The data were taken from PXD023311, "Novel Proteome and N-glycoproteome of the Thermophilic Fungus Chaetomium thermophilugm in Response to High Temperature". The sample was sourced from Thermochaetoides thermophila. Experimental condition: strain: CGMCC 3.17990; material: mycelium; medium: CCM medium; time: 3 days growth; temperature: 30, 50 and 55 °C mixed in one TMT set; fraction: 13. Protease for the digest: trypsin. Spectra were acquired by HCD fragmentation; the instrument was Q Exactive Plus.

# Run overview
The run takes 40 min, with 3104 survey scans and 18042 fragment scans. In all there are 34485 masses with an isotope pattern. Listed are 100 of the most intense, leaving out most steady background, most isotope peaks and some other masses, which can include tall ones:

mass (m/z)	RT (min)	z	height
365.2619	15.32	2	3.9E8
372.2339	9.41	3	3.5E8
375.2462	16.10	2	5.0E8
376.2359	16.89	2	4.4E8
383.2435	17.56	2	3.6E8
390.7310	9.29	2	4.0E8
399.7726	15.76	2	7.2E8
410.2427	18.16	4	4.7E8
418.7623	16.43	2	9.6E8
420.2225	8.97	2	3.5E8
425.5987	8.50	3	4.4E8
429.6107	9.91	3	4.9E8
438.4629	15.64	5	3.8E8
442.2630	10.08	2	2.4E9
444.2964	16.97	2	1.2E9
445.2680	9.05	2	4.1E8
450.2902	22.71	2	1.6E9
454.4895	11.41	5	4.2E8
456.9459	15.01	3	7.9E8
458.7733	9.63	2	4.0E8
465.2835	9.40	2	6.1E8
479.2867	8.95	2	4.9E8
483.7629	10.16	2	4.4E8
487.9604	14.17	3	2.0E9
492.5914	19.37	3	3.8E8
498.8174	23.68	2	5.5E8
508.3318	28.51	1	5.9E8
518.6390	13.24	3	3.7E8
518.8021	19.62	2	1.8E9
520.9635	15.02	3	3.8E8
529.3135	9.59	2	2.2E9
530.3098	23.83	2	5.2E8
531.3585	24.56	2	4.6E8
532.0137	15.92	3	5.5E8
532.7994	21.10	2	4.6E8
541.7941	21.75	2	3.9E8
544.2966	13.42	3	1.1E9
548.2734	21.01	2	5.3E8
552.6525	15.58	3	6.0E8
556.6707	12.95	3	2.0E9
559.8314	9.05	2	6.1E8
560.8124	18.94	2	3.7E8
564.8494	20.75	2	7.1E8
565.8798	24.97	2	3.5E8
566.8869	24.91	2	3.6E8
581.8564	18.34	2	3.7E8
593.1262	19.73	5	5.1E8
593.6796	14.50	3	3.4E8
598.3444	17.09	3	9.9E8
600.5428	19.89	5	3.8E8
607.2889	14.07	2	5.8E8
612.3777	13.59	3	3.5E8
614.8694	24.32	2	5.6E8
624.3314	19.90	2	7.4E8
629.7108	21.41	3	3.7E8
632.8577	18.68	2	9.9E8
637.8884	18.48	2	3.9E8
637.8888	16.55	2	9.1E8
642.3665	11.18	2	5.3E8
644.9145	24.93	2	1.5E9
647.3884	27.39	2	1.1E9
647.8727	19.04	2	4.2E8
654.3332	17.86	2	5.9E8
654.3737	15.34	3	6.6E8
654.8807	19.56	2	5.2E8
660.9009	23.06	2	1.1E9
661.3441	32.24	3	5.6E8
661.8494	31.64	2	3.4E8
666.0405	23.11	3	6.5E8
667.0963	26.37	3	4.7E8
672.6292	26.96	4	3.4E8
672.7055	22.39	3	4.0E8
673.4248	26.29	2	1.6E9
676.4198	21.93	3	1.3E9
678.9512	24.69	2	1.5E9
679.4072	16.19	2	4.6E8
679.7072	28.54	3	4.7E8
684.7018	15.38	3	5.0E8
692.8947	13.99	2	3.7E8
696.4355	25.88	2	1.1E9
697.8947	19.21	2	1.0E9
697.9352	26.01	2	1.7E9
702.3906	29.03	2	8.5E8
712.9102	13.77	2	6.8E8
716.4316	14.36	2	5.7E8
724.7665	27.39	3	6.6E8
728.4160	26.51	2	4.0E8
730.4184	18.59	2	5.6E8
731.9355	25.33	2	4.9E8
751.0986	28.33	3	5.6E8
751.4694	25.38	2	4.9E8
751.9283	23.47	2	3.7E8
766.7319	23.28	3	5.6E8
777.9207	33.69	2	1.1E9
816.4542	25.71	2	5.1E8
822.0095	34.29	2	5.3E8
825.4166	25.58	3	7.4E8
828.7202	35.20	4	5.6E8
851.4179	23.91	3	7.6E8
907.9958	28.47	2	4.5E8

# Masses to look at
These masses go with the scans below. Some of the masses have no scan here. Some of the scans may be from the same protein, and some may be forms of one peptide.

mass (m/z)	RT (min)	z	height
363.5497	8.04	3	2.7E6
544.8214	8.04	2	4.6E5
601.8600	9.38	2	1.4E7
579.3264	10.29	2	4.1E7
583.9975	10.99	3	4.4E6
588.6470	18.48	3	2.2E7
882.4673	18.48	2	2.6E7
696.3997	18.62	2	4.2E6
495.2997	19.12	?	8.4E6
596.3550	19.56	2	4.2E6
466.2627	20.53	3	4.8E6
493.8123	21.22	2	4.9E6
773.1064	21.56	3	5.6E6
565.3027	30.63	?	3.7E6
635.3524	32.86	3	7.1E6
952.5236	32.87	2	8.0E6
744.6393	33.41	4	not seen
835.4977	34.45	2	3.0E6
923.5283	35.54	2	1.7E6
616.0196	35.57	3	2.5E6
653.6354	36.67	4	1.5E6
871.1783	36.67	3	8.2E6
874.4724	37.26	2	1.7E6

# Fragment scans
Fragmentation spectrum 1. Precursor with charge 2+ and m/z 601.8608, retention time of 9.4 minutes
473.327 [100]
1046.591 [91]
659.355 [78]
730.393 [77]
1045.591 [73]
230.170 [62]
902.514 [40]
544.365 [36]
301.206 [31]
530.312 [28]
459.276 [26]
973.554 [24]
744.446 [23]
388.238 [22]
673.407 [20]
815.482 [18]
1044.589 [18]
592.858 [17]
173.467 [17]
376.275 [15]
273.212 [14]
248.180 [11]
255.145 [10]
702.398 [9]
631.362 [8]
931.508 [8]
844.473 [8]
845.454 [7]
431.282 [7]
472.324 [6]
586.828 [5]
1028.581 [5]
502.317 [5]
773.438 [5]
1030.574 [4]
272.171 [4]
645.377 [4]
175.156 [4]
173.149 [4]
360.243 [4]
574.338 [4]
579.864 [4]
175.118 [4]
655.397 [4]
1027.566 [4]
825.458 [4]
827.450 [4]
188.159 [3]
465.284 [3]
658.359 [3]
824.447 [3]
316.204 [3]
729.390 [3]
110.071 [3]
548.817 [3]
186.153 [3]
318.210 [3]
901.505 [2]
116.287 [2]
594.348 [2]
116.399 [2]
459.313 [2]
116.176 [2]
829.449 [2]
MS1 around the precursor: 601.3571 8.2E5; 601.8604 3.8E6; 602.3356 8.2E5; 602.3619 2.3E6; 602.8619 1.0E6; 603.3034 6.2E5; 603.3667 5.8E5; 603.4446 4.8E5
Ions assigned: 376.275 [y1 +K[TMT6plex]]; 473.327 [y2 +P]; 544.365 [y3 +A]; 902.514 [y7]; 301.206 [b1 +[TMT6plex]-A]; 659.355 [b5]; 730.393 [b6 +A]; 827.450 [b7 +P]; 273.212 [a1]; 631.362 [a5]; 702.398 [a6]; 592.858 [prec-H2O^2+]; 230.170 [cleaved tag]
Proposed sequence: [TMT6plex]-AATADAPK[TMT6plex]
Chance of being right: 30%
Other candidates: n/a

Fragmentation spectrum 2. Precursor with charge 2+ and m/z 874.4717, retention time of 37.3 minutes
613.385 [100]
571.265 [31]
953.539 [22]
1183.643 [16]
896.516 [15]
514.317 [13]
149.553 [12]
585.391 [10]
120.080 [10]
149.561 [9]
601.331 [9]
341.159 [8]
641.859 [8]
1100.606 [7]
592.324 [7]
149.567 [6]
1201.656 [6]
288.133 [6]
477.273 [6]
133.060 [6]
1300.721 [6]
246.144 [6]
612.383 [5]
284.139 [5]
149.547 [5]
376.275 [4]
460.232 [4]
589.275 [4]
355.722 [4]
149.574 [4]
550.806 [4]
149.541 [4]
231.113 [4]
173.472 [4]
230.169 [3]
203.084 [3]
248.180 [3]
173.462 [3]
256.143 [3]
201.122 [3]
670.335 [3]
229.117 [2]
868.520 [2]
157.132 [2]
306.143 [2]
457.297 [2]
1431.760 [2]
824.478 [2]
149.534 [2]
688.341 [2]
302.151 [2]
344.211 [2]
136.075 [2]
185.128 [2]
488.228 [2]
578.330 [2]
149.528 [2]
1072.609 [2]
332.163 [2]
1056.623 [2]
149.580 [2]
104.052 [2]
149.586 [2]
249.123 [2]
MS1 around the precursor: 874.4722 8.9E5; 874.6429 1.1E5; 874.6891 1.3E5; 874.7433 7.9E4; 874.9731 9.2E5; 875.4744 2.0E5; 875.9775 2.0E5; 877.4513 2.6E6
Ions assigned: 133.060 [y1 +N]; 246.144 [y2 +L]; 344.211 [b1 +[TMT6plex]-N]; 457.297 [b2 +L]; 514.317 [b3 +G]; 613.385 [b4 +V]; 896.516 [b6 +PW]; 953.539 [b7 +G]; 1100.606 [b8 +F]; 1201.656 [b9 +T]; 1300.721 [b10 +V]; 1431.760 [b11 +M]; 229.117 [y2-NH3]; 1183.643 [b9-H2O]; 585.391 [a4]; 868.520 [a6]; 1072.609 [a8]; 157.132 [AL-CO internal]; 185.128 [AL internal]; 201.122 [TV internal]; 203.084 [MA internal]; 231.113 [FT-H2O internal]; 249.123 [FT internal]; 256.143 [PW-CO internal]; 284.139 [PW internal]; 288.133 [GFT-H2O internal]; 302.151 [VMA internal]; 306.143 [GFT internal]; 332.163 [TVM internal]; 341.159 [PWG internal]; 488.228 [PWGF internal]; 589.275 [PWGFT internal]; 688.341 [PWGFTV internal]; 104.052 [imm M]; 120.080 [imm F]; 230.169 [cleaved tag]
Proposed sequence: [TMT6plex]-NLGVPWGFTVMALN
Chance of being right: 99%
Other candidates: n/a

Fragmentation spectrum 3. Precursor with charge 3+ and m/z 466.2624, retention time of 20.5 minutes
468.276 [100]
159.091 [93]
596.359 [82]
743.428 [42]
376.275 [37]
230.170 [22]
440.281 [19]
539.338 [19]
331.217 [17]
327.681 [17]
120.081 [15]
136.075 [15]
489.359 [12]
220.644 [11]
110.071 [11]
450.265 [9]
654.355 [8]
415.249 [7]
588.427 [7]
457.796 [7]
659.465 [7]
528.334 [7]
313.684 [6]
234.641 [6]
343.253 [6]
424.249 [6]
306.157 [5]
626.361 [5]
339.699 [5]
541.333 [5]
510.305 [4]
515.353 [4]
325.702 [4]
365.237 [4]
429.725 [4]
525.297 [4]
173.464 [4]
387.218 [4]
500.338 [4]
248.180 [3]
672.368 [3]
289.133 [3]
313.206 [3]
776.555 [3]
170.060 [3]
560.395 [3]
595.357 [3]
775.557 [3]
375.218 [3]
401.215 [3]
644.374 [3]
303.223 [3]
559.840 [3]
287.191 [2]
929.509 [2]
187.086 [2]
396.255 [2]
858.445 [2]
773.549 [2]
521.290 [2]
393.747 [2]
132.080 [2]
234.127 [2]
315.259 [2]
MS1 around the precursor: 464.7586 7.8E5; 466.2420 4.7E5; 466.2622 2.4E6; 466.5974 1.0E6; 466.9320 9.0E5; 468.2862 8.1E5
Ions assigned: 376.275 [y1 +K[TMT6plex]]; 539.338 [y2 +Y]; 596.359 [y3 +G]; 743.428 [y4 +F]; 929.509 [y5 +W]; 331.217 [b1 +[TMT6plex]-T]; 468.276 [b2 +H]; 234.641 [b2^2+]; 654.355 [b3 +W]; 327.681 [b3^2+]; 401.215 [b4^2+ +F]; 858.445 [b5 +G]; 429.725 [b5^2+]; 450.265 [b2-H2O]; 303.223 [a1]; 440.281 [a2]; 626.361 [a3]; 110.071 [imm H]; 120.081 [imm F]; 136.075 [imm Y]; 159.091 [imm W]; 230.170 [cleaved tag]
Proposed sequence: [TMT6plex]-THWFGYK[TMT6plex]
Chance of being right: 99%
Other candidates: n/a

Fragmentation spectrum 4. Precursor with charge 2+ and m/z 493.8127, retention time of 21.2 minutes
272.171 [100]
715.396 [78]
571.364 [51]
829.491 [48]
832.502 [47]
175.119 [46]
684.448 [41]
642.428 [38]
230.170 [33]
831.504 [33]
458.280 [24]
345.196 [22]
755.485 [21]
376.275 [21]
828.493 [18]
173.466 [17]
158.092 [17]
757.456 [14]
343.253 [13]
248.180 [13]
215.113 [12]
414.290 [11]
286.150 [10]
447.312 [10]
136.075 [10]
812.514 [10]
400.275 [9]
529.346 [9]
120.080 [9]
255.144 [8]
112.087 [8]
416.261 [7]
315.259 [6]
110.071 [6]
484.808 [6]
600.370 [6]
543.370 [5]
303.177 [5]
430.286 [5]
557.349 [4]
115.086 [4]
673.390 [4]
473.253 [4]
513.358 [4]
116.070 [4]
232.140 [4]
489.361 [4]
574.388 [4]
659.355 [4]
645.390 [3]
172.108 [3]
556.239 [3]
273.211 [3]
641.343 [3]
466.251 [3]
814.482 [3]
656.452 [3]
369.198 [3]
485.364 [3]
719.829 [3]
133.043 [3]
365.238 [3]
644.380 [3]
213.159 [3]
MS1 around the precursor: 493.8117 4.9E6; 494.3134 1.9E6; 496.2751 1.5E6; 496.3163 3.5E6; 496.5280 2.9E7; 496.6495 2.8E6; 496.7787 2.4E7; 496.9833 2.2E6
Ions assigned: 175.119 [y1 +R]; 232.140 [y2 +G]; 303.177 [y3 +A]; 416.261 [y4 +L]; 529.346 [y5 +I]; 642.428 [y6 +L]; 345.196 [b1 +[TMT6plex]-D]; 458.280 [b2 +L]; 571.364 [b3 +I]; 684.448 [b4 +L]; 755.485 [b5 +A]; 812.514 [b6 +G]; 158.092 [y1-NH3]; 215.113 [y2-NH3]; 286.150 [y3-NH3]; 430.286 [a2]; 543.370 [a3]; 656.452 [a4]; 484.808 [prec-H2O^2+]; 112.087 [imm R-NH3]; 230.170 [cleaved tag]
Proposed sequence: [TMT6plex]-DLILAGR
Chance of being right: 50%
Other candidates: [TMT6plex]-DLLLAGR 50%
Mass alone cannot separate the I and L versions.

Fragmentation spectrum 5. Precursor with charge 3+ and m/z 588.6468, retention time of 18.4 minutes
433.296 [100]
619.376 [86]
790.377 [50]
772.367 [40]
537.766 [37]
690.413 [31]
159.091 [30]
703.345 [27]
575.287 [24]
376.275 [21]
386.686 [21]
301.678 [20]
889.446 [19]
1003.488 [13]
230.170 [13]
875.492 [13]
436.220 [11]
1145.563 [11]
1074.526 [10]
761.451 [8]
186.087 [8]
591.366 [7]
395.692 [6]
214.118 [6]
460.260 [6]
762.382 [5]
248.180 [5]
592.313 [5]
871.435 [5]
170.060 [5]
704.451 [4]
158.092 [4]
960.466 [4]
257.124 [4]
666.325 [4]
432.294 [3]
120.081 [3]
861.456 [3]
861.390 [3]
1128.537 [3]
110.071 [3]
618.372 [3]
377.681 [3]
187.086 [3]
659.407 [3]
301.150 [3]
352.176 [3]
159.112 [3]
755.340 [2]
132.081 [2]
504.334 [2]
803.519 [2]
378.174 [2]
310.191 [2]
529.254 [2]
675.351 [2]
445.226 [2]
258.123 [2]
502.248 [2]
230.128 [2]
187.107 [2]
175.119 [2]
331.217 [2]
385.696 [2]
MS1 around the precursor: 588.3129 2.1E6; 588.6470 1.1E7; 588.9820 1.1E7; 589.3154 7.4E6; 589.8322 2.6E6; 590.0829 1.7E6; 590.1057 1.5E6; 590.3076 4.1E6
Ions assigned: 376.275 [y1 +K[TMT6plex]]; 433.296 [y2 +G]; 619.376 [y3 +W]; 310.191 [y3^2+]; 690.413 [y4 +A]; 761.451 [y5 +A]; 875.492 [y6 +N]; 331.217 [b1 +[TMT6plex]-T]; 460.260 [b2 +E]; 575.287 [b3 +D]; 703.345 [b4 +Q]; 790.377 [b5 +S]; 889.446 [b6 +V]; 1003.488 [b7 +N]; 1074.526 [b8 +A]; 1145.563 [b9 +A]; 301.678 [y3-NH3^2+]; 772.367 [b5-H2O]; 871.435 [b6-H2O]; 1128.537 [b9-NH3]; 675.351 [a4]; 762.382 [a5]; 861.456 [a6]; 158.092 [NA-CO internal]; 159.112 [SV-CO internal]; 186.087 [NA internal]; 187.107 [SV internal]; 214.118 [VN internal]; 230.128 [AW-CO internal]; 257.124 [NAA internal]; 258.123 [AW internal]; 301.150 [SVN internal]; 159.091 [imm W]; 230.170 [cleaved tag]
Proposed sequence: [TMT6plex]-TEDQSVNAAWGK[TMT6plex]
Chance of being right: 99%
Other candidates: n/a

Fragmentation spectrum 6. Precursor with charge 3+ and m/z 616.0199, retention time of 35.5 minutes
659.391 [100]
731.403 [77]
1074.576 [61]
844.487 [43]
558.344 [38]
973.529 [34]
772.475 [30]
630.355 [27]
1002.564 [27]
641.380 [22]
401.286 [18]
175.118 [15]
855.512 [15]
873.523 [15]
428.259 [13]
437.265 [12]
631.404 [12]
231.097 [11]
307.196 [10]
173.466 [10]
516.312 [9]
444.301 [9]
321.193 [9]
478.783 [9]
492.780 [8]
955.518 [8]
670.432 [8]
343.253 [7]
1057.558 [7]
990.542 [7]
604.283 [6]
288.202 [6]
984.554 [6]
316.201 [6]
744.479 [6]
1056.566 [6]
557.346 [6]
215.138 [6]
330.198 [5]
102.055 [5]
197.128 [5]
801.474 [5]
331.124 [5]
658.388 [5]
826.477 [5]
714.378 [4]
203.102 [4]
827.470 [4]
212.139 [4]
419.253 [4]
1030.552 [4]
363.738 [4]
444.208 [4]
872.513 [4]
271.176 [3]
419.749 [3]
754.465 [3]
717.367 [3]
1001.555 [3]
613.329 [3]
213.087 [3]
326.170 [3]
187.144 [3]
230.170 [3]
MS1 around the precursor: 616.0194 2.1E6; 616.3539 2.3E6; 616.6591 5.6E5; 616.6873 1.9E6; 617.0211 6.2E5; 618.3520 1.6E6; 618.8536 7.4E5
Ions assigned: 175.118 [y1 +R]; 288.202 [y2 +L]; 401.286 [y3 +I]; 516.312 [y4 +D]; 630.355 [y5 +N]; 731.403 [y6 +T]; 844.487 [y7 +L]; 973.529 [y8 +E]; 1074.576 [y9 +T]; 343.253 [b1 +[TMT6plex]-L]; 444.301 [b2 +T]; 558.344 [b3 +N]; 659.391 [b4 +T]; 772.475 [b5 +L]; 873.523 [b6 +T]; 1002.564 [b7 +E]; 271.176 [y2-NH3]; 613.329 [y5-NH3]; 714.378 [y6-NH3]; 826.477 [y7-H2O]; 955.518 [y8-H2O]; 1056.566 [y9-H2O]; 1057.558 [y9-NH3]; 641.380 [b4-H2O]; 754.465 [b5-H2O]; 855.512 [b6-H2O]; 984.554 [b7-H2O]; 744.479 [a5]; 187.144 [TL-CO internal]; 197.128 [TL-H2O internal]; 203.102 [TE-CO internal]; 213.087 [TE-H2O internal]; 215.138 [TL internal]; 231.097 [TE internal]; 331.124 [TND internal]; 444.208 [LTND internal]; 102.055 [imm E]; 230.170 [cleaved tag]
Proposed sequence: [TMT6plex]-LTNTLTELTNDILR
Chance of being right: 99%
Other candidates: n/a
Another precursor seems to contribute: [TMT6plex]-VIDIMAEELGWDAR, charge 3, m/z 616.32; its peaks: 557.346 [b3]; 604.283 [y5]; 670.432 [b4]; 717.367 [y6]; 801.474 [b5]; 872.513 [b6]; 1001.555 [b7]

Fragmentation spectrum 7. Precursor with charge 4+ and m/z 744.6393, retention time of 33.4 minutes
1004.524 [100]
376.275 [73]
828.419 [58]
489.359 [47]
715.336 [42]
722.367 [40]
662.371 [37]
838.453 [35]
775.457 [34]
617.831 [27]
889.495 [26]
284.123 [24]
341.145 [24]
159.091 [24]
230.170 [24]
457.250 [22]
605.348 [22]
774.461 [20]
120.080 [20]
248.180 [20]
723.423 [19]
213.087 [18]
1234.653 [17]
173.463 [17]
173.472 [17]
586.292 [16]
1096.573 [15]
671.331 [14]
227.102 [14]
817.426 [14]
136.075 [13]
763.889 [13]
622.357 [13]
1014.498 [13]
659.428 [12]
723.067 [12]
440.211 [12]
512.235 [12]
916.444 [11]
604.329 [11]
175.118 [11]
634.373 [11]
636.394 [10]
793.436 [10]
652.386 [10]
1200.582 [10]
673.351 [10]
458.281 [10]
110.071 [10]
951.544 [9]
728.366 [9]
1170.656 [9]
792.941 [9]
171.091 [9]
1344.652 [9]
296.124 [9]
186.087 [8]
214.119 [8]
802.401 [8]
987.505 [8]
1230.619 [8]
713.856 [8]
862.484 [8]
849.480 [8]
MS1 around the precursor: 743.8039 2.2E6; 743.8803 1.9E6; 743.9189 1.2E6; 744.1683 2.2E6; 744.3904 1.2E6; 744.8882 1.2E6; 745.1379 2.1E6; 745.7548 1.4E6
Ions assigned: 376.275 [y1 +K[TMT6plex]]; 489.359 [y2 +L]; 636.394 [y3 +M[Oxidation]]; 723.423 [y4 +S]; 838.453 [y5 +D]; 951.544 [y6 +L]; 1234.653 [y9 +PDA]; 617.831 [y9^2+]; 458.281 [b2 +[TMT6plex]-DI]; 605.348 [b3 +F]; 662.371 [b4 +G]; 775.457 [b5 +L]; 889.495 [b6 +N]; 1004.524 [b7 +D]; 1230.619 [b9 +PE]; 1344.652 [b10 +N]; 659.428 [y4-CH4SO]; 1170.656 [y9-CH4SO]; 673.351 [y10-NH3^2+]; 987.505 [b7-NH3]; 634.373 [a4]; 186.087 [GQ internal]; 213.087 [DP internal]; 214.119 [NV internal]; 227.102 [PE internal]; 284.123 [PDA internal]; 341.145 [PEN internal]; 440.211 [LNDP internal]; 512.235 [PDALD internal]; 120.080 [imm F]; 230.170 [cleaved tag]
Proposed sequence: [TMT6plex]-DIFGLNDPENVLGQPDALDSM[Oxidation]LK[TMT6plex]
Chance of being right: 99%
Other candidates: n/a

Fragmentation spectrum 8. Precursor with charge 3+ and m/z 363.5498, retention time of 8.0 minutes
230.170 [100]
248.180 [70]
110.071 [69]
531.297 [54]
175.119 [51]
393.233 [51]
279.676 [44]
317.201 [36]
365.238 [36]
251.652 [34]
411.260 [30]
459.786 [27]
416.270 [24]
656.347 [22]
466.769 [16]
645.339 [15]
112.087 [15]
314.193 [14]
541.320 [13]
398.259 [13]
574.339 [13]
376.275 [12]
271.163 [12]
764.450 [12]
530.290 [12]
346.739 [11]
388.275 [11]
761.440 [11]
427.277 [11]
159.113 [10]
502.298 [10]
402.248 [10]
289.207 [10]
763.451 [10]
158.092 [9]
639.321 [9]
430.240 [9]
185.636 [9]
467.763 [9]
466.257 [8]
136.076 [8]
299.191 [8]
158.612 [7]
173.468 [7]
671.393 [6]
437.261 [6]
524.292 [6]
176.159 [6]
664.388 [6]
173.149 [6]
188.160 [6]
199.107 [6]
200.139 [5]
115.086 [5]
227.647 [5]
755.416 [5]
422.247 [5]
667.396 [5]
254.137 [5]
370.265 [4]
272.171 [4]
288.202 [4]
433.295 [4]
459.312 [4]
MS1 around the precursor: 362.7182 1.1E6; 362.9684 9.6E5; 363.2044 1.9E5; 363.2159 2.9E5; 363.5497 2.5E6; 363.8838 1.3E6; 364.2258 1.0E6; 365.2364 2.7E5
Ions assigned: 175.119 [y1 +R]; 279.676 [y4^2+ +NLR]; 317.201 [b1 +[TMT6plex]-S]; 416.270 [b2 +V]; 531.297 [b3 +D]; 645.339 [b4 +N]; 158.092 [y1-NH3]; 314.193 [y2-NH3]; 427.277 [y3-NH3]; 541.320 [y4-NH3]; 271.163 [y4-NH3^2+]; 656.347 [y5-NH3]; 755.416 [y6-NH3]; 398.259 [b2-H2O]; 289.207 [a1]; 388.275 [a2]; 112.087 [imm R-NH3]; 230.170 [cleaved tag]
Proposed sequence: [TMT6plex]-SVDNLRR
Chance of being right: 99%
Other candidates: n/a

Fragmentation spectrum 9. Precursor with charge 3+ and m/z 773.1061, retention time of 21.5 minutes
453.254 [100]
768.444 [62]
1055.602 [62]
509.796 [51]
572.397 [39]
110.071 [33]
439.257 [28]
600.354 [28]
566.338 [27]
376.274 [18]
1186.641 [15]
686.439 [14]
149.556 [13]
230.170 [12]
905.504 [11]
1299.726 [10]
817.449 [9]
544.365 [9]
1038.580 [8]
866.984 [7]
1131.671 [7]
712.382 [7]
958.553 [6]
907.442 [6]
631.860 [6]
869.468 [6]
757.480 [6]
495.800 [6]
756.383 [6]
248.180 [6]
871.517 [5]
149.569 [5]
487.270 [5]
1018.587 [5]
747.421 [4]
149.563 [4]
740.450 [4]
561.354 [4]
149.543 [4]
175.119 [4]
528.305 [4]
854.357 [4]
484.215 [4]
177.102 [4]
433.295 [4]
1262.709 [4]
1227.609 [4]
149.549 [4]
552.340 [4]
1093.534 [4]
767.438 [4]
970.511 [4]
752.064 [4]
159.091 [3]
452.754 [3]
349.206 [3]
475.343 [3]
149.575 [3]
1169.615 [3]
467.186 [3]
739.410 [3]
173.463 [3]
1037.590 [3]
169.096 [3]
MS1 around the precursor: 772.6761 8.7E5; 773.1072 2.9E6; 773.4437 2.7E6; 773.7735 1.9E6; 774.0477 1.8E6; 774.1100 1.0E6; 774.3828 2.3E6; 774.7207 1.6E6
Ions assigned: 376.274 [y1 +K[TMT6plex]]; 475.343 [y2 +V]; 572.397 [y3 +P]; 686.439 [y4 +N]; 757.480 [y5 +A]; 871.517 [y6 +N]; 958.553 [y7 +S]; 1055.602 [y8 +P]; 528.305 [y8^2+]; 1186.641 [y9 +M]; 1299.726 [y10 +I]; 487.270 [b3 +[TMT6plex]-EAG]; 600.354 [b4 +I]; 768.444 [b6 +PA]; 905.504 [b7 +H]; 453.254 [b7^2+]; 1018.587 [b8 +I]; 509.796 [b8^2+]; 1131.671 [b9 +I]; 566.338 [b9^2+]; 1262.709 [b10 +M]; 631.860 [b10^2+]; 740.450 [y5-NH3]; 1037.590 [y8-H2O]; 1038.580 [y8-NH3]; 1169.615 [y9-NH3]; 767.438 [prec-NH3^3+]; 169.096 [PA internal]; 484.215 [PSNAN internal]; 110.071 [imm H]; 230.170 [cleaved tag]
Proposed sequence: [TMT6plex]-EAGIPAHIIMPSNANPVK[TMT6plex]
Chance of being right: 99%
Other candidates: n/a

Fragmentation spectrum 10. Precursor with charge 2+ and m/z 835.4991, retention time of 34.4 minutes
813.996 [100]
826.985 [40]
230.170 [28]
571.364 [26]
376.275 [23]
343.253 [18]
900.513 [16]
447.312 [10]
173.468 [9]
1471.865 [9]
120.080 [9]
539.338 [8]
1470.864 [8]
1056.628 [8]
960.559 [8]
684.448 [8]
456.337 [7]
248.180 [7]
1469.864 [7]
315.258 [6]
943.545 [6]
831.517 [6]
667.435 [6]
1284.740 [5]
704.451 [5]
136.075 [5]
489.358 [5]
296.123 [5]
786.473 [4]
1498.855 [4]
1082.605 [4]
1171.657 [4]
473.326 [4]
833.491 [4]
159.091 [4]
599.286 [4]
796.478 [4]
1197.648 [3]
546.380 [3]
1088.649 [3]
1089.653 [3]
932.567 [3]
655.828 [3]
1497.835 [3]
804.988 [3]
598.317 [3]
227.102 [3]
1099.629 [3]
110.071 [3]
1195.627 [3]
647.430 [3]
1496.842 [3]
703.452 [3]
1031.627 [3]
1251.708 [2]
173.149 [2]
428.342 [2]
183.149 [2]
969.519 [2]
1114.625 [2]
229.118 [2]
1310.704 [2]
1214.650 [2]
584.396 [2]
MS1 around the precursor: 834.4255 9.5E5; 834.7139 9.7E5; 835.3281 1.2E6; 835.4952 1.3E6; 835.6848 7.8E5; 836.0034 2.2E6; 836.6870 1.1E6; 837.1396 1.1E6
Ions assigned: none made
Proposed sequence: not identified

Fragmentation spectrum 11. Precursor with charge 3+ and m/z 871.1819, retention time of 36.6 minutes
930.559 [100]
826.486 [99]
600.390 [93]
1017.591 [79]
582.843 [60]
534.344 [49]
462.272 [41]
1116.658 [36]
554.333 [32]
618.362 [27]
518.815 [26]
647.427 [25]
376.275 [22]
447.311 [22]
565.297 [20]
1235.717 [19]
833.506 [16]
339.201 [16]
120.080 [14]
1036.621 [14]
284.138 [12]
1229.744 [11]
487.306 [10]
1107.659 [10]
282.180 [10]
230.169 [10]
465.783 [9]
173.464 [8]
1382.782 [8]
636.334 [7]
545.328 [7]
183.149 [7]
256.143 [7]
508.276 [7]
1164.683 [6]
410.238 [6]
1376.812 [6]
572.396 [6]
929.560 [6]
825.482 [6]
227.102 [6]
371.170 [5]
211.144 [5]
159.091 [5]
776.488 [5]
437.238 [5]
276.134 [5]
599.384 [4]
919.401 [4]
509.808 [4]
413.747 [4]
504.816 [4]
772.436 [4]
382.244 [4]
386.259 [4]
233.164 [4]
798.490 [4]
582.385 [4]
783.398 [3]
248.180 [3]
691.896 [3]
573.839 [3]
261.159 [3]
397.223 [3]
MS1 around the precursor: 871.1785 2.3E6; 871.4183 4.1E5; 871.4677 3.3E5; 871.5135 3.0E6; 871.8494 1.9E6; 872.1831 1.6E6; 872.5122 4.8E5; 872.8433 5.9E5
Ions assigned: 376.275 [y1 +K[TMT6plex]]; 447.311 [y2 +A]; 534.344 [y3 +S]; 647.427 [y4 +L]; 833.506 [y5 +W]; 930.559 [y6 +P]; 465.783 [y6^2+]; 1017.591 [y7 +S]; 1116.658 [y8 +V]; 1229.744 [y9 +L]; 1376.812 [y10 +F]; 386.259 [b2 +[TMT6plex]-GV]; 487.306 [b3 +T]; 600.390 [b4 +I]; 826.486 [b6 +PE]; 1036.621 [b8 +PL]; 1107.659 [b9 +A]; 1164.683 [b10 +G]; 1235.717 [b11 +A]; 1382.782 [b12 +F]; 582.385 [b4-H2O]; 572.396 [a4]; 798.490 [a6]; 183.149 [IP-CO internal]; 211.144 [IP internal]; 227.102 [PE internal]; 233.164 [FL-CO internal]; 256.143 [PW-CO internal]; 261.159 [FL internal]; 276.134 [GAF internal]; 282.180 [PLA internal]; 284.138 [PW internal]; 339.201 [PLAG internal]; 371.170 [SPW internal]; 397.223 [PWL internal]; 410.238 [PLAGA internal]; 437.238 [IPEP internal]; 508.276 [PEPLA internal]; 565.297 [PEPLAG internal]; 120.080 [imm F]; 159.091 [imm W]; 230.169 [cleaved tag]
Proposed sequence: [TMT6plex]-GVTIPEPLAGAFLVSPWLSAK[TMT6plex]
Chance of being right: 99%
Other candidates: n/a

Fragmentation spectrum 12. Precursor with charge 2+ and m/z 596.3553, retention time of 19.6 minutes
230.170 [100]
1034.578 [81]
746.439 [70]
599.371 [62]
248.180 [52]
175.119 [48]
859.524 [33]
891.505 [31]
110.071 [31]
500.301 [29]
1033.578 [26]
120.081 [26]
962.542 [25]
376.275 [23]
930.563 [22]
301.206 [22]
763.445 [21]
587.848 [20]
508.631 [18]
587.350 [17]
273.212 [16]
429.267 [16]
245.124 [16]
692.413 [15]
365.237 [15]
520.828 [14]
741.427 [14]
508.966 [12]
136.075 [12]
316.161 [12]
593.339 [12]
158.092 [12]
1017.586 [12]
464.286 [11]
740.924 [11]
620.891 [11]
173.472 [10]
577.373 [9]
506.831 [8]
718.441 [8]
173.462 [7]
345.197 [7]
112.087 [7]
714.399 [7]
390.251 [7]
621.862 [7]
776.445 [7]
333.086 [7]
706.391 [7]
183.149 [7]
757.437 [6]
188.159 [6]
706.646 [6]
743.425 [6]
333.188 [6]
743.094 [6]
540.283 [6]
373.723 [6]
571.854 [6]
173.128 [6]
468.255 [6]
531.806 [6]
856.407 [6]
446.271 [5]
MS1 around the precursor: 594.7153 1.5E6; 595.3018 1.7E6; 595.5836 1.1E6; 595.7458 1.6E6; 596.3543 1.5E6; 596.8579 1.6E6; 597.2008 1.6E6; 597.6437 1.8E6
Ions assigned: 175.119 [y1 +R]; 333.188 [y3 +AS]; 446.271 [y4 +L]; 593.339 [y5 +F]; 692.413 [y6 +V]; 763.445 [y7 +A]; 891.505 [y8 +Q]; 301.206 [b1 +[TMT6plex]-A]; 429.267 [b2 +Q]; 500.301 [b3 +A]; 599.371 [b4 +V]; 746.439 [b5 +F]; 859.524 [b6 +L]; 930.563 [b7 +A]; 1017.586 [b8 +S]; 158.092 [y1-NH3]; 245.124 [y2-NH3]; 316.161 [y3-NH3]; 273.212 [a1]; 718.441 [a5]; 587.350 [prec-H2O^2+]; 587.848 [prec-NH3^2+]; 112.087 [imm R-NH3]; 120.081 [imm F]; 230.170 [cleaved tag]
Proposed sequence: [TMT6plex]-AQAVFLASR
Chance of being right: 99%
Other candidates: n/a

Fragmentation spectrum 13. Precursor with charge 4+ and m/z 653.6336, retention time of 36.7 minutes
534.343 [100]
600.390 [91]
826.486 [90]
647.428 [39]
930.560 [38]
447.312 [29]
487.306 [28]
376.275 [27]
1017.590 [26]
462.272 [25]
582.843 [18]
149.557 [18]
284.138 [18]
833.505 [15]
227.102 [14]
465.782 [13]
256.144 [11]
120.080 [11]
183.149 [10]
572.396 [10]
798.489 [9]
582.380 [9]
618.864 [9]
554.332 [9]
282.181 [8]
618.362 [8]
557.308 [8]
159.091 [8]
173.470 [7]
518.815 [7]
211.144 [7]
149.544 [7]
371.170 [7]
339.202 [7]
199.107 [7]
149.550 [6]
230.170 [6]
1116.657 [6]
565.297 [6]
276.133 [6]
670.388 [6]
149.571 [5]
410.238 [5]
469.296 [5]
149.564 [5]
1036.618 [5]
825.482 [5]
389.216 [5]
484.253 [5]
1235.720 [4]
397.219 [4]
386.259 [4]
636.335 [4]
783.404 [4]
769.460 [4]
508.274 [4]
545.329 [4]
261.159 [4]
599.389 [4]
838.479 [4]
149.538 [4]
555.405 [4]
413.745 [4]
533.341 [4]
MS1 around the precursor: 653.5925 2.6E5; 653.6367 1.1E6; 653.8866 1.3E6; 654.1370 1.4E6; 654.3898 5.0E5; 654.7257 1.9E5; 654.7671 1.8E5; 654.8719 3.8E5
Same neutral mass as scan 11, in a different charge state and at about the same time. Shared peaks include scan 11's y2, y3, y4, y5, y6, y6^2+, y7 and y8.
Ions assigned: 376.275 [y1 +K[TMT6plex]]; 447.312 [y2 +A]; 534.343 [y3 +S]; 647.428 [y4 +L]; 833.505 [y5 +W]; 930.560 [y6 +P]; 465.782 [y6^2+]; 1017.590 [y7 +S]; 1116.657 [y8 +V]; 386.259 [b2 +[TMT6plex]-GV]; 487.306 [b3 +T]; 600.390 [b4 +I]; 826.486 [b6 +PE]; 1036.618 [b8 +PL]; 1235.720 [b11 +AGA]; 469.296 [b3-H2O]; 582.380 [b4-H2O]; 572.396 [a4]; 798.489 [a6]; 183.149 [IP-CO internal]; 199.107 [PE-CO internal]; 211.144 [IP internal]; 227.102 [PE internal]; 256.144 [PW-CO internal]; 261.159 [FL internal]; 276.133 [GAF internal]; 282.181 [PLA internal]; 284.138 [PW internal]; 339.202 [PLAG internal]; 371.170 [SPW internal]; 389.216 [GAFL internal]; 410.238 [PLAGA internal]; 484.253 [SPWL internal]; 508.274 [PEPLA internal]; 557.308 [PLAGAF internal]; 565.297 [PEPLAG internal]; 120.080 [imm F]; 159.091 [imm W]; 230.170 [cleaved tag]
Proposed sequence: [TMT6plex]-GVTIPEPLAGAFLVSPWLSAK[TMT6plex]
Chance of being right: 99%
Other candidates: n/a

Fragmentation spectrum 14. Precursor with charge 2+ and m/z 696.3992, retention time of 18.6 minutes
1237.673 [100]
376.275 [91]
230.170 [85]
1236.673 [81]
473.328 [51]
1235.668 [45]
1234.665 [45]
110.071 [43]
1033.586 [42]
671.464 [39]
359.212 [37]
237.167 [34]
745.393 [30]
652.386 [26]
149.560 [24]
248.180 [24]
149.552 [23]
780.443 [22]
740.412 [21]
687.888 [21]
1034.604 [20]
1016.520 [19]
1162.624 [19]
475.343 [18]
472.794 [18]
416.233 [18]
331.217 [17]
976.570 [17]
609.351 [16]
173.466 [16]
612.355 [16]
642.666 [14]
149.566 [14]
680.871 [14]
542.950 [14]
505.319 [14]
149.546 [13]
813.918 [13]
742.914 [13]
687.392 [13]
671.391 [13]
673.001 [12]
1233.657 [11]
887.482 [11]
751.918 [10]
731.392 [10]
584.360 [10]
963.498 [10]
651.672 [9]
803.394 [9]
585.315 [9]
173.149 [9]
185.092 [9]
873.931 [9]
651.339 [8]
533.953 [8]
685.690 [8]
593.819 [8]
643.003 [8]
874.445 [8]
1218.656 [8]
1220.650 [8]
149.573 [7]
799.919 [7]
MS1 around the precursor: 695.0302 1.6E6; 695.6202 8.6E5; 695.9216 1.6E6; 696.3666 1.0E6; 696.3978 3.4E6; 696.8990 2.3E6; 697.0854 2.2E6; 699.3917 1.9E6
Ions assigned: 376.275 [y1 +K[TMT6plex]]; 505.319 [y2 +E]; 652.386 [y3 +F]; 780.443 [y4 +Q]; 976.570 [y6 +PV]; 1033.586 [y7 +G]; 359.212 [b1 +[TMT6plex]-E]; 416.233 [b2 +G]; 612.355 [b4 +PV]; 740.412 [b5 +Q]; 887.482 [b6 +F]; 1016.520 [b7 +E]; 331.217 [a1]; 584.360 [a4]; 687.392 [prec-H2O^2+]; 687.888 [prec-NH3^2+]; 230.170 [cleaved tag]
Proposed sequence: [TMT6plex]-EGPVQFEK[TMT6plex]
Chance of being right: 99%
Other candidates: n/a

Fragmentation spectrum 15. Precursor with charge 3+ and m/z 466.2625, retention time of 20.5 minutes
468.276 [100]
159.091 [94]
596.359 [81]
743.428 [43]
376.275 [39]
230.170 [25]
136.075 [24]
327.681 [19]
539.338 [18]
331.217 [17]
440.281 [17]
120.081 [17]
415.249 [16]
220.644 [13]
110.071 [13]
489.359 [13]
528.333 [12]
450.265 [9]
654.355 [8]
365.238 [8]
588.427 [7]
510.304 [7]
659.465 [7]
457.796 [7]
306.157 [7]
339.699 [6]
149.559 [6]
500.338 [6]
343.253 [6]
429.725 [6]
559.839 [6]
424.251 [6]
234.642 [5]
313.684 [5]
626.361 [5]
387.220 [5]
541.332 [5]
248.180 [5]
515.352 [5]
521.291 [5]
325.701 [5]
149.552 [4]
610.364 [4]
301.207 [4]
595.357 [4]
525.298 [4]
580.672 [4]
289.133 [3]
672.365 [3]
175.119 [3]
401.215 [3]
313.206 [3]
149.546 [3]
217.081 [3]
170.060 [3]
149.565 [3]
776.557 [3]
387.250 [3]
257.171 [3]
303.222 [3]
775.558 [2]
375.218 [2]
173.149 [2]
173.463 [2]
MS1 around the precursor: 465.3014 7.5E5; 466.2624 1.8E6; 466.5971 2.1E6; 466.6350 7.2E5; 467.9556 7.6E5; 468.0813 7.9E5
Same precursor as scan 3 and at about the same time. The peaks in common include that scan's b3, b3^2+, b4^2+, b5^2+, y1, y2, y3 and y4.
Ions assigned: 376.275 [y1 +K[TMT6plex]]; 539.338 [y2 +Y]; 596.359 [y3 +G]; 743.428 [y4 +F]; 331.217 [b1 +[TMT6plex]-T]; 468.276 [b2 +H]; 234.642 [b2^2+]; 654.355 [b3 +W]; 327.681 [b3^2+]; 401.215 [b4^2+ +F]; 429.725 [b5^2+ +G]; 450.265 [b2-H2O]; 303.222 [a1]; 440.281 [a2]; 626.361 [a3]; 110.071 [imm H]; 120.081 [imm F]; 136.075 [imm Y]; 159.091 [imm W]; 230.170 [cleaved tag]
Proposed sequence: [TMT6plex]-THWFGYK[TMT6plex]
Chance of being right: 99%
Other candidates: n/a

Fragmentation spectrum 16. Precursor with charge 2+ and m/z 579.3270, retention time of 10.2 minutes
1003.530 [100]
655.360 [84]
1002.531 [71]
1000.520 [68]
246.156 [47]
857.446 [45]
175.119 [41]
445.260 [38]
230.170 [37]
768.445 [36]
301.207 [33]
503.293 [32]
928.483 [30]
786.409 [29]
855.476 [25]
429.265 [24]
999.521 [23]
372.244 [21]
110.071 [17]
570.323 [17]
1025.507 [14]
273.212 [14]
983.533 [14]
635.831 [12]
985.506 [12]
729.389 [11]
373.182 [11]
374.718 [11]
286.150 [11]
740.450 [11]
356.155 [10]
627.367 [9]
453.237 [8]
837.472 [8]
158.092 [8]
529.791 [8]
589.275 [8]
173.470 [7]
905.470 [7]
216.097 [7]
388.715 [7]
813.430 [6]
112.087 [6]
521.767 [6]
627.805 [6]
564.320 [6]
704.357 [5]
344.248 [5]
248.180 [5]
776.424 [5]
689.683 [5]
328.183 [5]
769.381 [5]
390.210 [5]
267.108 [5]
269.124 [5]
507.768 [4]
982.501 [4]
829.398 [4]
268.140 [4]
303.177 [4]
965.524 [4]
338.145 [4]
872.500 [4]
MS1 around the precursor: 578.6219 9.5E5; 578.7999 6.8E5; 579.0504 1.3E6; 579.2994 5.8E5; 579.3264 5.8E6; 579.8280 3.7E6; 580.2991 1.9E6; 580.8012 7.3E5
Ions assigned: 175.119 [y1 +R]; 303.177 [y2 +Q]; 390.210 [y3 +S]; 503.293 [y4 +L]; 729.389 [y6 +PE]; 786.409 [y7 +G]; 857.446 [y8 +A]; 301.207 [b1 +[TMT6plex]-A]; 372.244 [b2 +A]; 429.265 [b3 +G]; 655.360 [b5 +PE]; 768.445 [b6 +L]; 855.476 [b7 +S]; 983.533 [b8 +Q]; 158.092 [y1-NH3]; 286.150 [y2-NH3]; 373.182 [y3-NH3]; 769.381 [y7-NH3]; 837.472 [b7-H2O]; 965.524 [b8-H2O]; 273.212 [a1]; 344.248 [a2]; 627.367 [a5]; 740.450 [a6]; 570.323 [prec-H2O^2+]; 216.097 [SQ internal]; 112.087 [imm R-NH3]; 230.170 [cleaved tag]
Proposed sequence: [TMT6plex]-AAGPELSQR
Chance of being right: 99%
Other candidates: n/a

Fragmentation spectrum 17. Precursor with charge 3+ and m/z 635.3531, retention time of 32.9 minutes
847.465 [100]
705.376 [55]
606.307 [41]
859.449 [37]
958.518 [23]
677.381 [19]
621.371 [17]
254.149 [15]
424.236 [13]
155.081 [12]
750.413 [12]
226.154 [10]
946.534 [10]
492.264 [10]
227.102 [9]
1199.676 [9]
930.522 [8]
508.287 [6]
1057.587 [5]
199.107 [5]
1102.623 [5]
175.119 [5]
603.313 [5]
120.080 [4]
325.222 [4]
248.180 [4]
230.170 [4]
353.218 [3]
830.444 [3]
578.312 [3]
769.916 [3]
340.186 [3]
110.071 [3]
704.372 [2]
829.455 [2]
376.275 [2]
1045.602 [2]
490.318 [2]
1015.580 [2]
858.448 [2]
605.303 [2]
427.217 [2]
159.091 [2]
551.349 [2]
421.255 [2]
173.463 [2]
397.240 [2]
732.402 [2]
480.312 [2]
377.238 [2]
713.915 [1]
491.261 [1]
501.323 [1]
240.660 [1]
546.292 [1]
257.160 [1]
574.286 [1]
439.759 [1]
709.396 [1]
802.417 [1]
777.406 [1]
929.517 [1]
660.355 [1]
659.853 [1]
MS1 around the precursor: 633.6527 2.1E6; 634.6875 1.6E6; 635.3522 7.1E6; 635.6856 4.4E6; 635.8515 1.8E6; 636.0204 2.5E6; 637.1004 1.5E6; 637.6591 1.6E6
Ions assigned: 175.119 [y1 +R]; 421.255 [y3 +FV]; 508.287 [y4 +S]; 621.371 [y5 +L]; 750.413 [y6 +E]; 847.465 [y7 +P]; 424.236 [y7^2+]; 946.534 [y8 +V]; 1045.602 [y9 +V]; 1102.623 [y10 +G]; 1199.676 [y11 +P]; 377.238 [b1 +[TMT6plex]-F]; 492.264 [b2 +D]; 606.307 [b3 +N]; 705.376 [b4 +V]; 859.449 [b6 +PG]; 958.518 [b7 +V]; 1057.587 [b8 +V]; 257.160 [y2-NH3]; 491.261 [y4-NH3]; 732.402 [y6-H2O]; 829.455 [y7-H2O]; 830.444 [y7-NH3]; 578.312 [a3]; 677.381 [a4]; 930.522 [a7]; 155.081 [PG internal]; 199.107 [PE-CO internal]; 227.102 [PE internal]; 254.149 [VPG internal]; 340.186 [PEL internal]; 353.218 [VPGV internal]; 427.217 [PELS internal]; 574.286 [PELSF internal]; 120.080 [imm F]; 230.170 [cleaved tag]
Proposed sequence: [TMT6plex]-FDNVPGVVPELSFVR
Chance of being right: 99%
Other candidates: n/a

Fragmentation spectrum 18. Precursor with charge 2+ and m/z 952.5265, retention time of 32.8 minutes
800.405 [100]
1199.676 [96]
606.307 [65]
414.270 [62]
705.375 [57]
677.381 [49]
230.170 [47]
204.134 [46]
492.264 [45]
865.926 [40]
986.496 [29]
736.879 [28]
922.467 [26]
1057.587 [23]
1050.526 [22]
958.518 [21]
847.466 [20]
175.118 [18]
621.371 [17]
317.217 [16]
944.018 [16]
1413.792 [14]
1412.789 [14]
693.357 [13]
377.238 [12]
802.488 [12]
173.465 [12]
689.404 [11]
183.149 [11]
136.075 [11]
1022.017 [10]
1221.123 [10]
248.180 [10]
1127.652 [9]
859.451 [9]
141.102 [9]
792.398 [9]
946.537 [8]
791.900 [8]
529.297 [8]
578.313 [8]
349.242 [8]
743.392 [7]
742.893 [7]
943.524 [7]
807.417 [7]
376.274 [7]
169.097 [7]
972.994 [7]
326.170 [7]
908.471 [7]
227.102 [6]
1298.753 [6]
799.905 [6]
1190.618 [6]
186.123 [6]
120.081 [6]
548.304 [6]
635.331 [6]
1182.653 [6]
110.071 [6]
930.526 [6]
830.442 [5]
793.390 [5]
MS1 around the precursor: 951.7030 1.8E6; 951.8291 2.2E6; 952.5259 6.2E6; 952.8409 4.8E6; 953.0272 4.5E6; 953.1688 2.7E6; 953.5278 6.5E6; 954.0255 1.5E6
Same neutral mass as scan 17, at another charge and at about the same time. Shared peaks include that scan's b6, b7, b8, y1, y5, y7, y8 and y11.
Ions assigned: 175.118 [y1 +R]; 621.371 [y5]; 847.466 [y7 +PE]; 946.537 [y8 +V]; 1199.676 [y11 +PGV]; 1298.753 [y12 +V]; 1412.789 [y13 +N]; 377.238 [b1 +[TMT6plex]-F]; 492.264 [b2 +D]; 606.307 [b3 +N]; 705.375 [b4 +V]; 859.451 [b6 +PG]; 958.518 [b7 +V]; 1057.587 [b8 +V]; 830.442 [y7-NH3]; 1182.653 [y11-NH3]; 349.242 [a1]; 578.313 [a3]; 677.381 [a4]; 930.526 [a7]; 943.524 [prec-H2O^2+]; 944.018 [prec-NH3^2+]; 326.170 [VPE internal]; 120.081 [imm F]; 230.170 [cleaved tag]; 1413.792 [y13 iso1]
Proposed sequence: [TMT6plex]-FDNVPGVVPELSFVR
Chance of being right: 99%
Other candidates: n/a

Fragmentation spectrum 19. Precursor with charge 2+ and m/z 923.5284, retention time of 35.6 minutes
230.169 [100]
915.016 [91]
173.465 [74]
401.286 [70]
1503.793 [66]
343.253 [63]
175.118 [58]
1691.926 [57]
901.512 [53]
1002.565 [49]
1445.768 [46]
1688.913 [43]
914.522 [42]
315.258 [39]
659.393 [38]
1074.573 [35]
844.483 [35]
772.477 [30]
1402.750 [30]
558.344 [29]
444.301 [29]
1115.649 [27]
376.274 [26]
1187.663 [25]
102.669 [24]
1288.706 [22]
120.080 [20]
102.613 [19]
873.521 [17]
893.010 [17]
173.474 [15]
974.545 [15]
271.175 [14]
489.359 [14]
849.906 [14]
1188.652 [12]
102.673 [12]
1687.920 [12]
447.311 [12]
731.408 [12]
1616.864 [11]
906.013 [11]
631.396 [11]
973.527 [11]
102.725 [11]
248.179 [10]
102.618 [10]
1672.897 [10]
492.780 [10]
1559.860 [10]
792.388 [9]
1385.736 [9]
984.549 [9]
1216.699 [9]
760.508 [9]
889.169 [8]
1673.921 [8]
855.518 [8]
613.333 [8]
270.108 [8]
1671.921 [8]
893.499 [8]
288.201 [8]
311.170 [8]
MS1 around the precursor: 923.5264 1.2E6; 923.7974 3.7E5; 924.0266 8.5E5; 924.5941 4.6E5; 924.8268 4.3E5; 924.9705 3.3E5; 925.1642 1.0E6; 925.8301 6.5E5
The same neutral mass as scan 6, at another charge and at about the same time. The peaks in common include that scan's b7, y1, y2, y3, y6, y7, y8 and y9.
Ions assigned: 175.118 [y1 +R]; 288.201 [y2 +L]; 401.286 [y3 +I]; 731.408 [y6 +TND]; 844.483 [y7 +L]; 973.527 [y8 +E]; 1074.573 [y9 +T]; 1187.663 [y10 +L]; 1288.706 [y11 +T]; 1402.750 [y12 +N]; 1503.793 [y13 +T]; 343.253 [b1 +[TMT6plex]-L]; 444.301 [b2 +T]; 558.344 [b3 +N]; 659.393 [b4 +T]; 772.477 [b5 +L]; 873.521 [b6 +T]; 1002.565 [b7 +E]; 1115.649 [b8 +L]; 1216.699 [b9 +T]; 1445.768 [b11 +ND]; 1671.921 [b13 +IL]; 271.175 [y2-NH3]; 613.333 [y5-NH3]; 1385.736 [y12-NH3]; 855.518 [b6-H2O]; 984.549 [b7-H2O]; 315.258 [a1]; 631.396 [a4]; 914.522 [prec-H2O^2+]; 915.016 [prec-NH3^2+]; 230.169 [cleaved tag]
Proposed sequence: [TMT6plex]-LTNTLTELTNDILR
Chance of being right: 99%
Other candidates: n/a

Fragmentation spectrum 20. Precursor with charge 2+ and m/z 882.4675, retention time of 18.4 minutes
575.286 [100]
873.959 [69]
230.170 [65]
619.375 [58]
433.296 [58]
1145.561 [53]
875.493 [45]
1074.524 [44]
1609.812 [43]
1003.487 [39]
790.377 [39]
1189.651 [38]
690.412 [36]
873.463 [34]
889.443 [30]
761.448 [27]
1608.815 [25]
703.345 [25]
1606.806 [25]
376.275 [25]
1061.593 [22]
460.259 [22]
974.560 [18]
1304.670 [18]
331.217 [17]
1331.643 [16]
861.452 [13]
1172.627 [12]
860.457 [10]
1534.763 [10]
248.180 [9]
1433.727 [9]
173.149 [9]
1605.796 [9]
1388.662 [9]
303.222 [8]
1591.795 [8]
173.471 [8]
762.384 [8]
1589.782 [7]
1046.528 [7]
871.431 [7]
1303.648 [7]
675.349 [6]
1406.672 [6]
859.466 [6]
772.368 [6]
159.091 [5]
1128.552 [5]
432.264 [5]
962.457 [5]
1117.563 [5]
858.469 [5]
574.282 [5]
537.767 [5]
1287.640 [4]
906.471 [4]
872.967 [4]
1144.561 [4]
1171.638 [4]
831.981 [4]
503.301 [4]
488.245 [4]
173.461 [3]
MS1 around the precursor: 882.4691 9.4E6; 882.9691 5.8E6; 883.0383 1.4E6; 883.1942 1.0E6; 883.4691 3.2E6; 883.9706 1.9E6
The same neutral mass as scan 5, at another charge and at about the same time. Shared peaks include scan 5's b8, b9, y1, y2, y3, y4, y5 and y6.
Ions assigned: 376.275 [y1 +K[TMT6plex]]; 433.296 [y2 +G]; 619.375 [y3 +W]; 690.412 [y4 +A]; 761.448 [y5 +A]; 875.493 [y6 +N]; 974.560 [y7 +V]; 1061.593 [y8 +S]; 1189.651 [y9 +Q]; 1304.670 [y10 +D]; 1433.727 [y11 +E]; 331.217 [b1 +[TMT6plex]-T]; 460.259 [b2 +E]; 575.286 [b3 +D]; 703.345 [b4 +Q]; 790.377 [b5 +S]; 889.443 [b6 +V]; 1003.487 [b7 +N]; 1074.524 [b8 +A]; 1145.561 [b9 +A]; 1331.643 [b10 +W]; 1388.662 [b11 +G]; 858.469 [y6-NH3]; 1171.638 [y9-H2O]; 1172.627 [y9-NH3]; 1287.640 [y10-NH3]; 772.368 [b5-H2O]; 871.431 [b6-H2O]; 303.222 [a1]; 432.264 [a2]; 675.349 [a4]; 762.384 [a5]; 861.452 [a6]; 1046.528 [a8]; 1117.563 [a9]; 1303.648 [a10]; 873.463 [prec-H2O^2+]; 873.959 [prec-NH3^2+]; 159.091 [imm W]; 230.170 [cleaved tag]
Proposed sequence: [TMT6plex]-TEDQSVNAAWGK[TMT6plex]
Chance of being right: 99%
Other candidates: n/a

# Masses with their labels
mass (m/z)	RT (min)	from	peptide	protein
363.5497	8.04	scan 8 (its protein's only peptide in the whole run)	[TMT6plex]-SVDNLRR	Uncharacterized protein (G0S1G7) (rests on one peptide)
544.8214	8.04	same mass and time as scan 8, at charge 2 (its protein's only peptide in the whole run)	[TMT6plex]-SVDNLRR	Uncharacterized protein (G0S1G7) (rests on one peptide)
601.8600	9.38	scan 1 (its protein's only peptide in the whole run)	[TMT6plex]-AATADAPK[TMT6plex] (only a guess)	Ribosomal RNA-processing protein (G0SG51), if the peptide is right (rests on one peptide)
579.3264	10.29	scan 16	[TMT6plex]-AAGPELSQR	Uncharacterized protein (G0S2U7)
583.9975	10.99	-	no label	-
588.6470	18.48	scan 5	[TMT6plex]-TEDQSVNAAWGK[TMT6plex]	Uncharacterized protein (G0S2U7)
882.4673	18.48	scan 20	[TMT6plex]-TEDQSVNAAWGK[TMT6plex]	Uncharacterized protein (G0S2U7)
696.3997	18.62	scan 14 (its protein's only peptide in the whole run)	[TMT6plex]-EGPVQFEK[TMT6plex]	Pre-mRNA-processing protein 45 (G0SF87) (rests on one peptide)
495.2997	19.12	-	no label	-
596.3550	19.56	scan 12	[TMT6plex]-AQAVFLASR	Alpha/beta hydrolase fold-3 domain-containing protein (G0S2V0)
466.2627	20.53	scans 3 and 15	[TMT6plex]-THWFGYK[TMT6plex]	Alpha/beta hydrolase fold-3 domain-containing protein (G0S2V0)
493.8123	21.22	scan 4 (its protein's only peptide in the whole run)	[TMT6plex]-DLILAGR (I or L uncertain)	RNA polymerase II transcription factor B subunit 2 (G0S965) (rests on one peptide)
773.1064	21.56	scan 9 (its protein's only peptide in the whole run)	[TMT6plex]-EAGIPAHIIMPSNANPVK[TMT6plex]	Threo-3-hydroxyaspartate ammonia-lyase-like protein (G0SDG4) (rests on one peptide)
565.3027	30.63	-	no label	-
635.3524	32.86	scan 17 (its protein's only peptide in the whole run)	[TMT6plex]-FDNVPGVVPELSFVR	Phosphoinositide phospholipase C (G0S514) (rests on one peptide)
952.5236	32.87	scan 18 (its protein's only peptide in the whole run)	[TMT6plex]-FDNVPGVVPELSFVR	Phosphoinositide phospholipase C (G0S514) (rests on one peptide)
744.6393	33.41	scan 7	[TMT6plex]-DIFGLNDPENVLGQPDALDSM[Oxidation]LK[TMT6plex]	Uncharacterized protein (G0S2U7)
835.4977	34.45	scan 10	no label	-
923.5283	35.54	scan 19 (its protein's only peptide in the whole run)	[TMT6plex]-LTNTLTELTNDILR	Uncharacterized protein (G0RY80) (rests on one peptide)
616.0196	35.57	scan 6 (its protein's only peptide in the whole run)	[TMT6plex]-LTNTLTELTNDILR	Uncharacterized protein (G0RY80) (rests on one peptide)
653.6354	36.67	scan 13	[TMT6plex]-GVTIPEPLAGAFLVSPWLSAK[TMT6plex]	Alpha/beta hydrolase fold-3 domain-containing protein (G0S2V0)
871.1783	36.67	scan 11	[TMT6plex]-GVTIPEPLAGAFLVSPWLSAK[TMT6plex]	Alpha/beta hydrolase fold-3 domain-containing protein (G0S2V0)
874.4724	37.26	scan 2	[TMT6plex]-NLGVPWGFTVMALN	Uncharacterized protein (G0S2U7)

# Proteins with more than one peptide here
- Scans 2, 5, 7, 16 and 20: 4 peptides of Uncharacterized protein (CTHT_0018540, G0S2U7, Chaetomium thermophilum). These scans cover residues 51-73, 120-128 and 182-207 of its 207 residues.
- Scans 3, 11, 12, 13 and 15: 3 peptides of Alpha/beta hydrolase fold-3 domain-containing protein (CTHT_0018570, G0S2V0, Chaetomium thermophilum). These scans cover residues 110-118 and 255-282 of its 415 residues.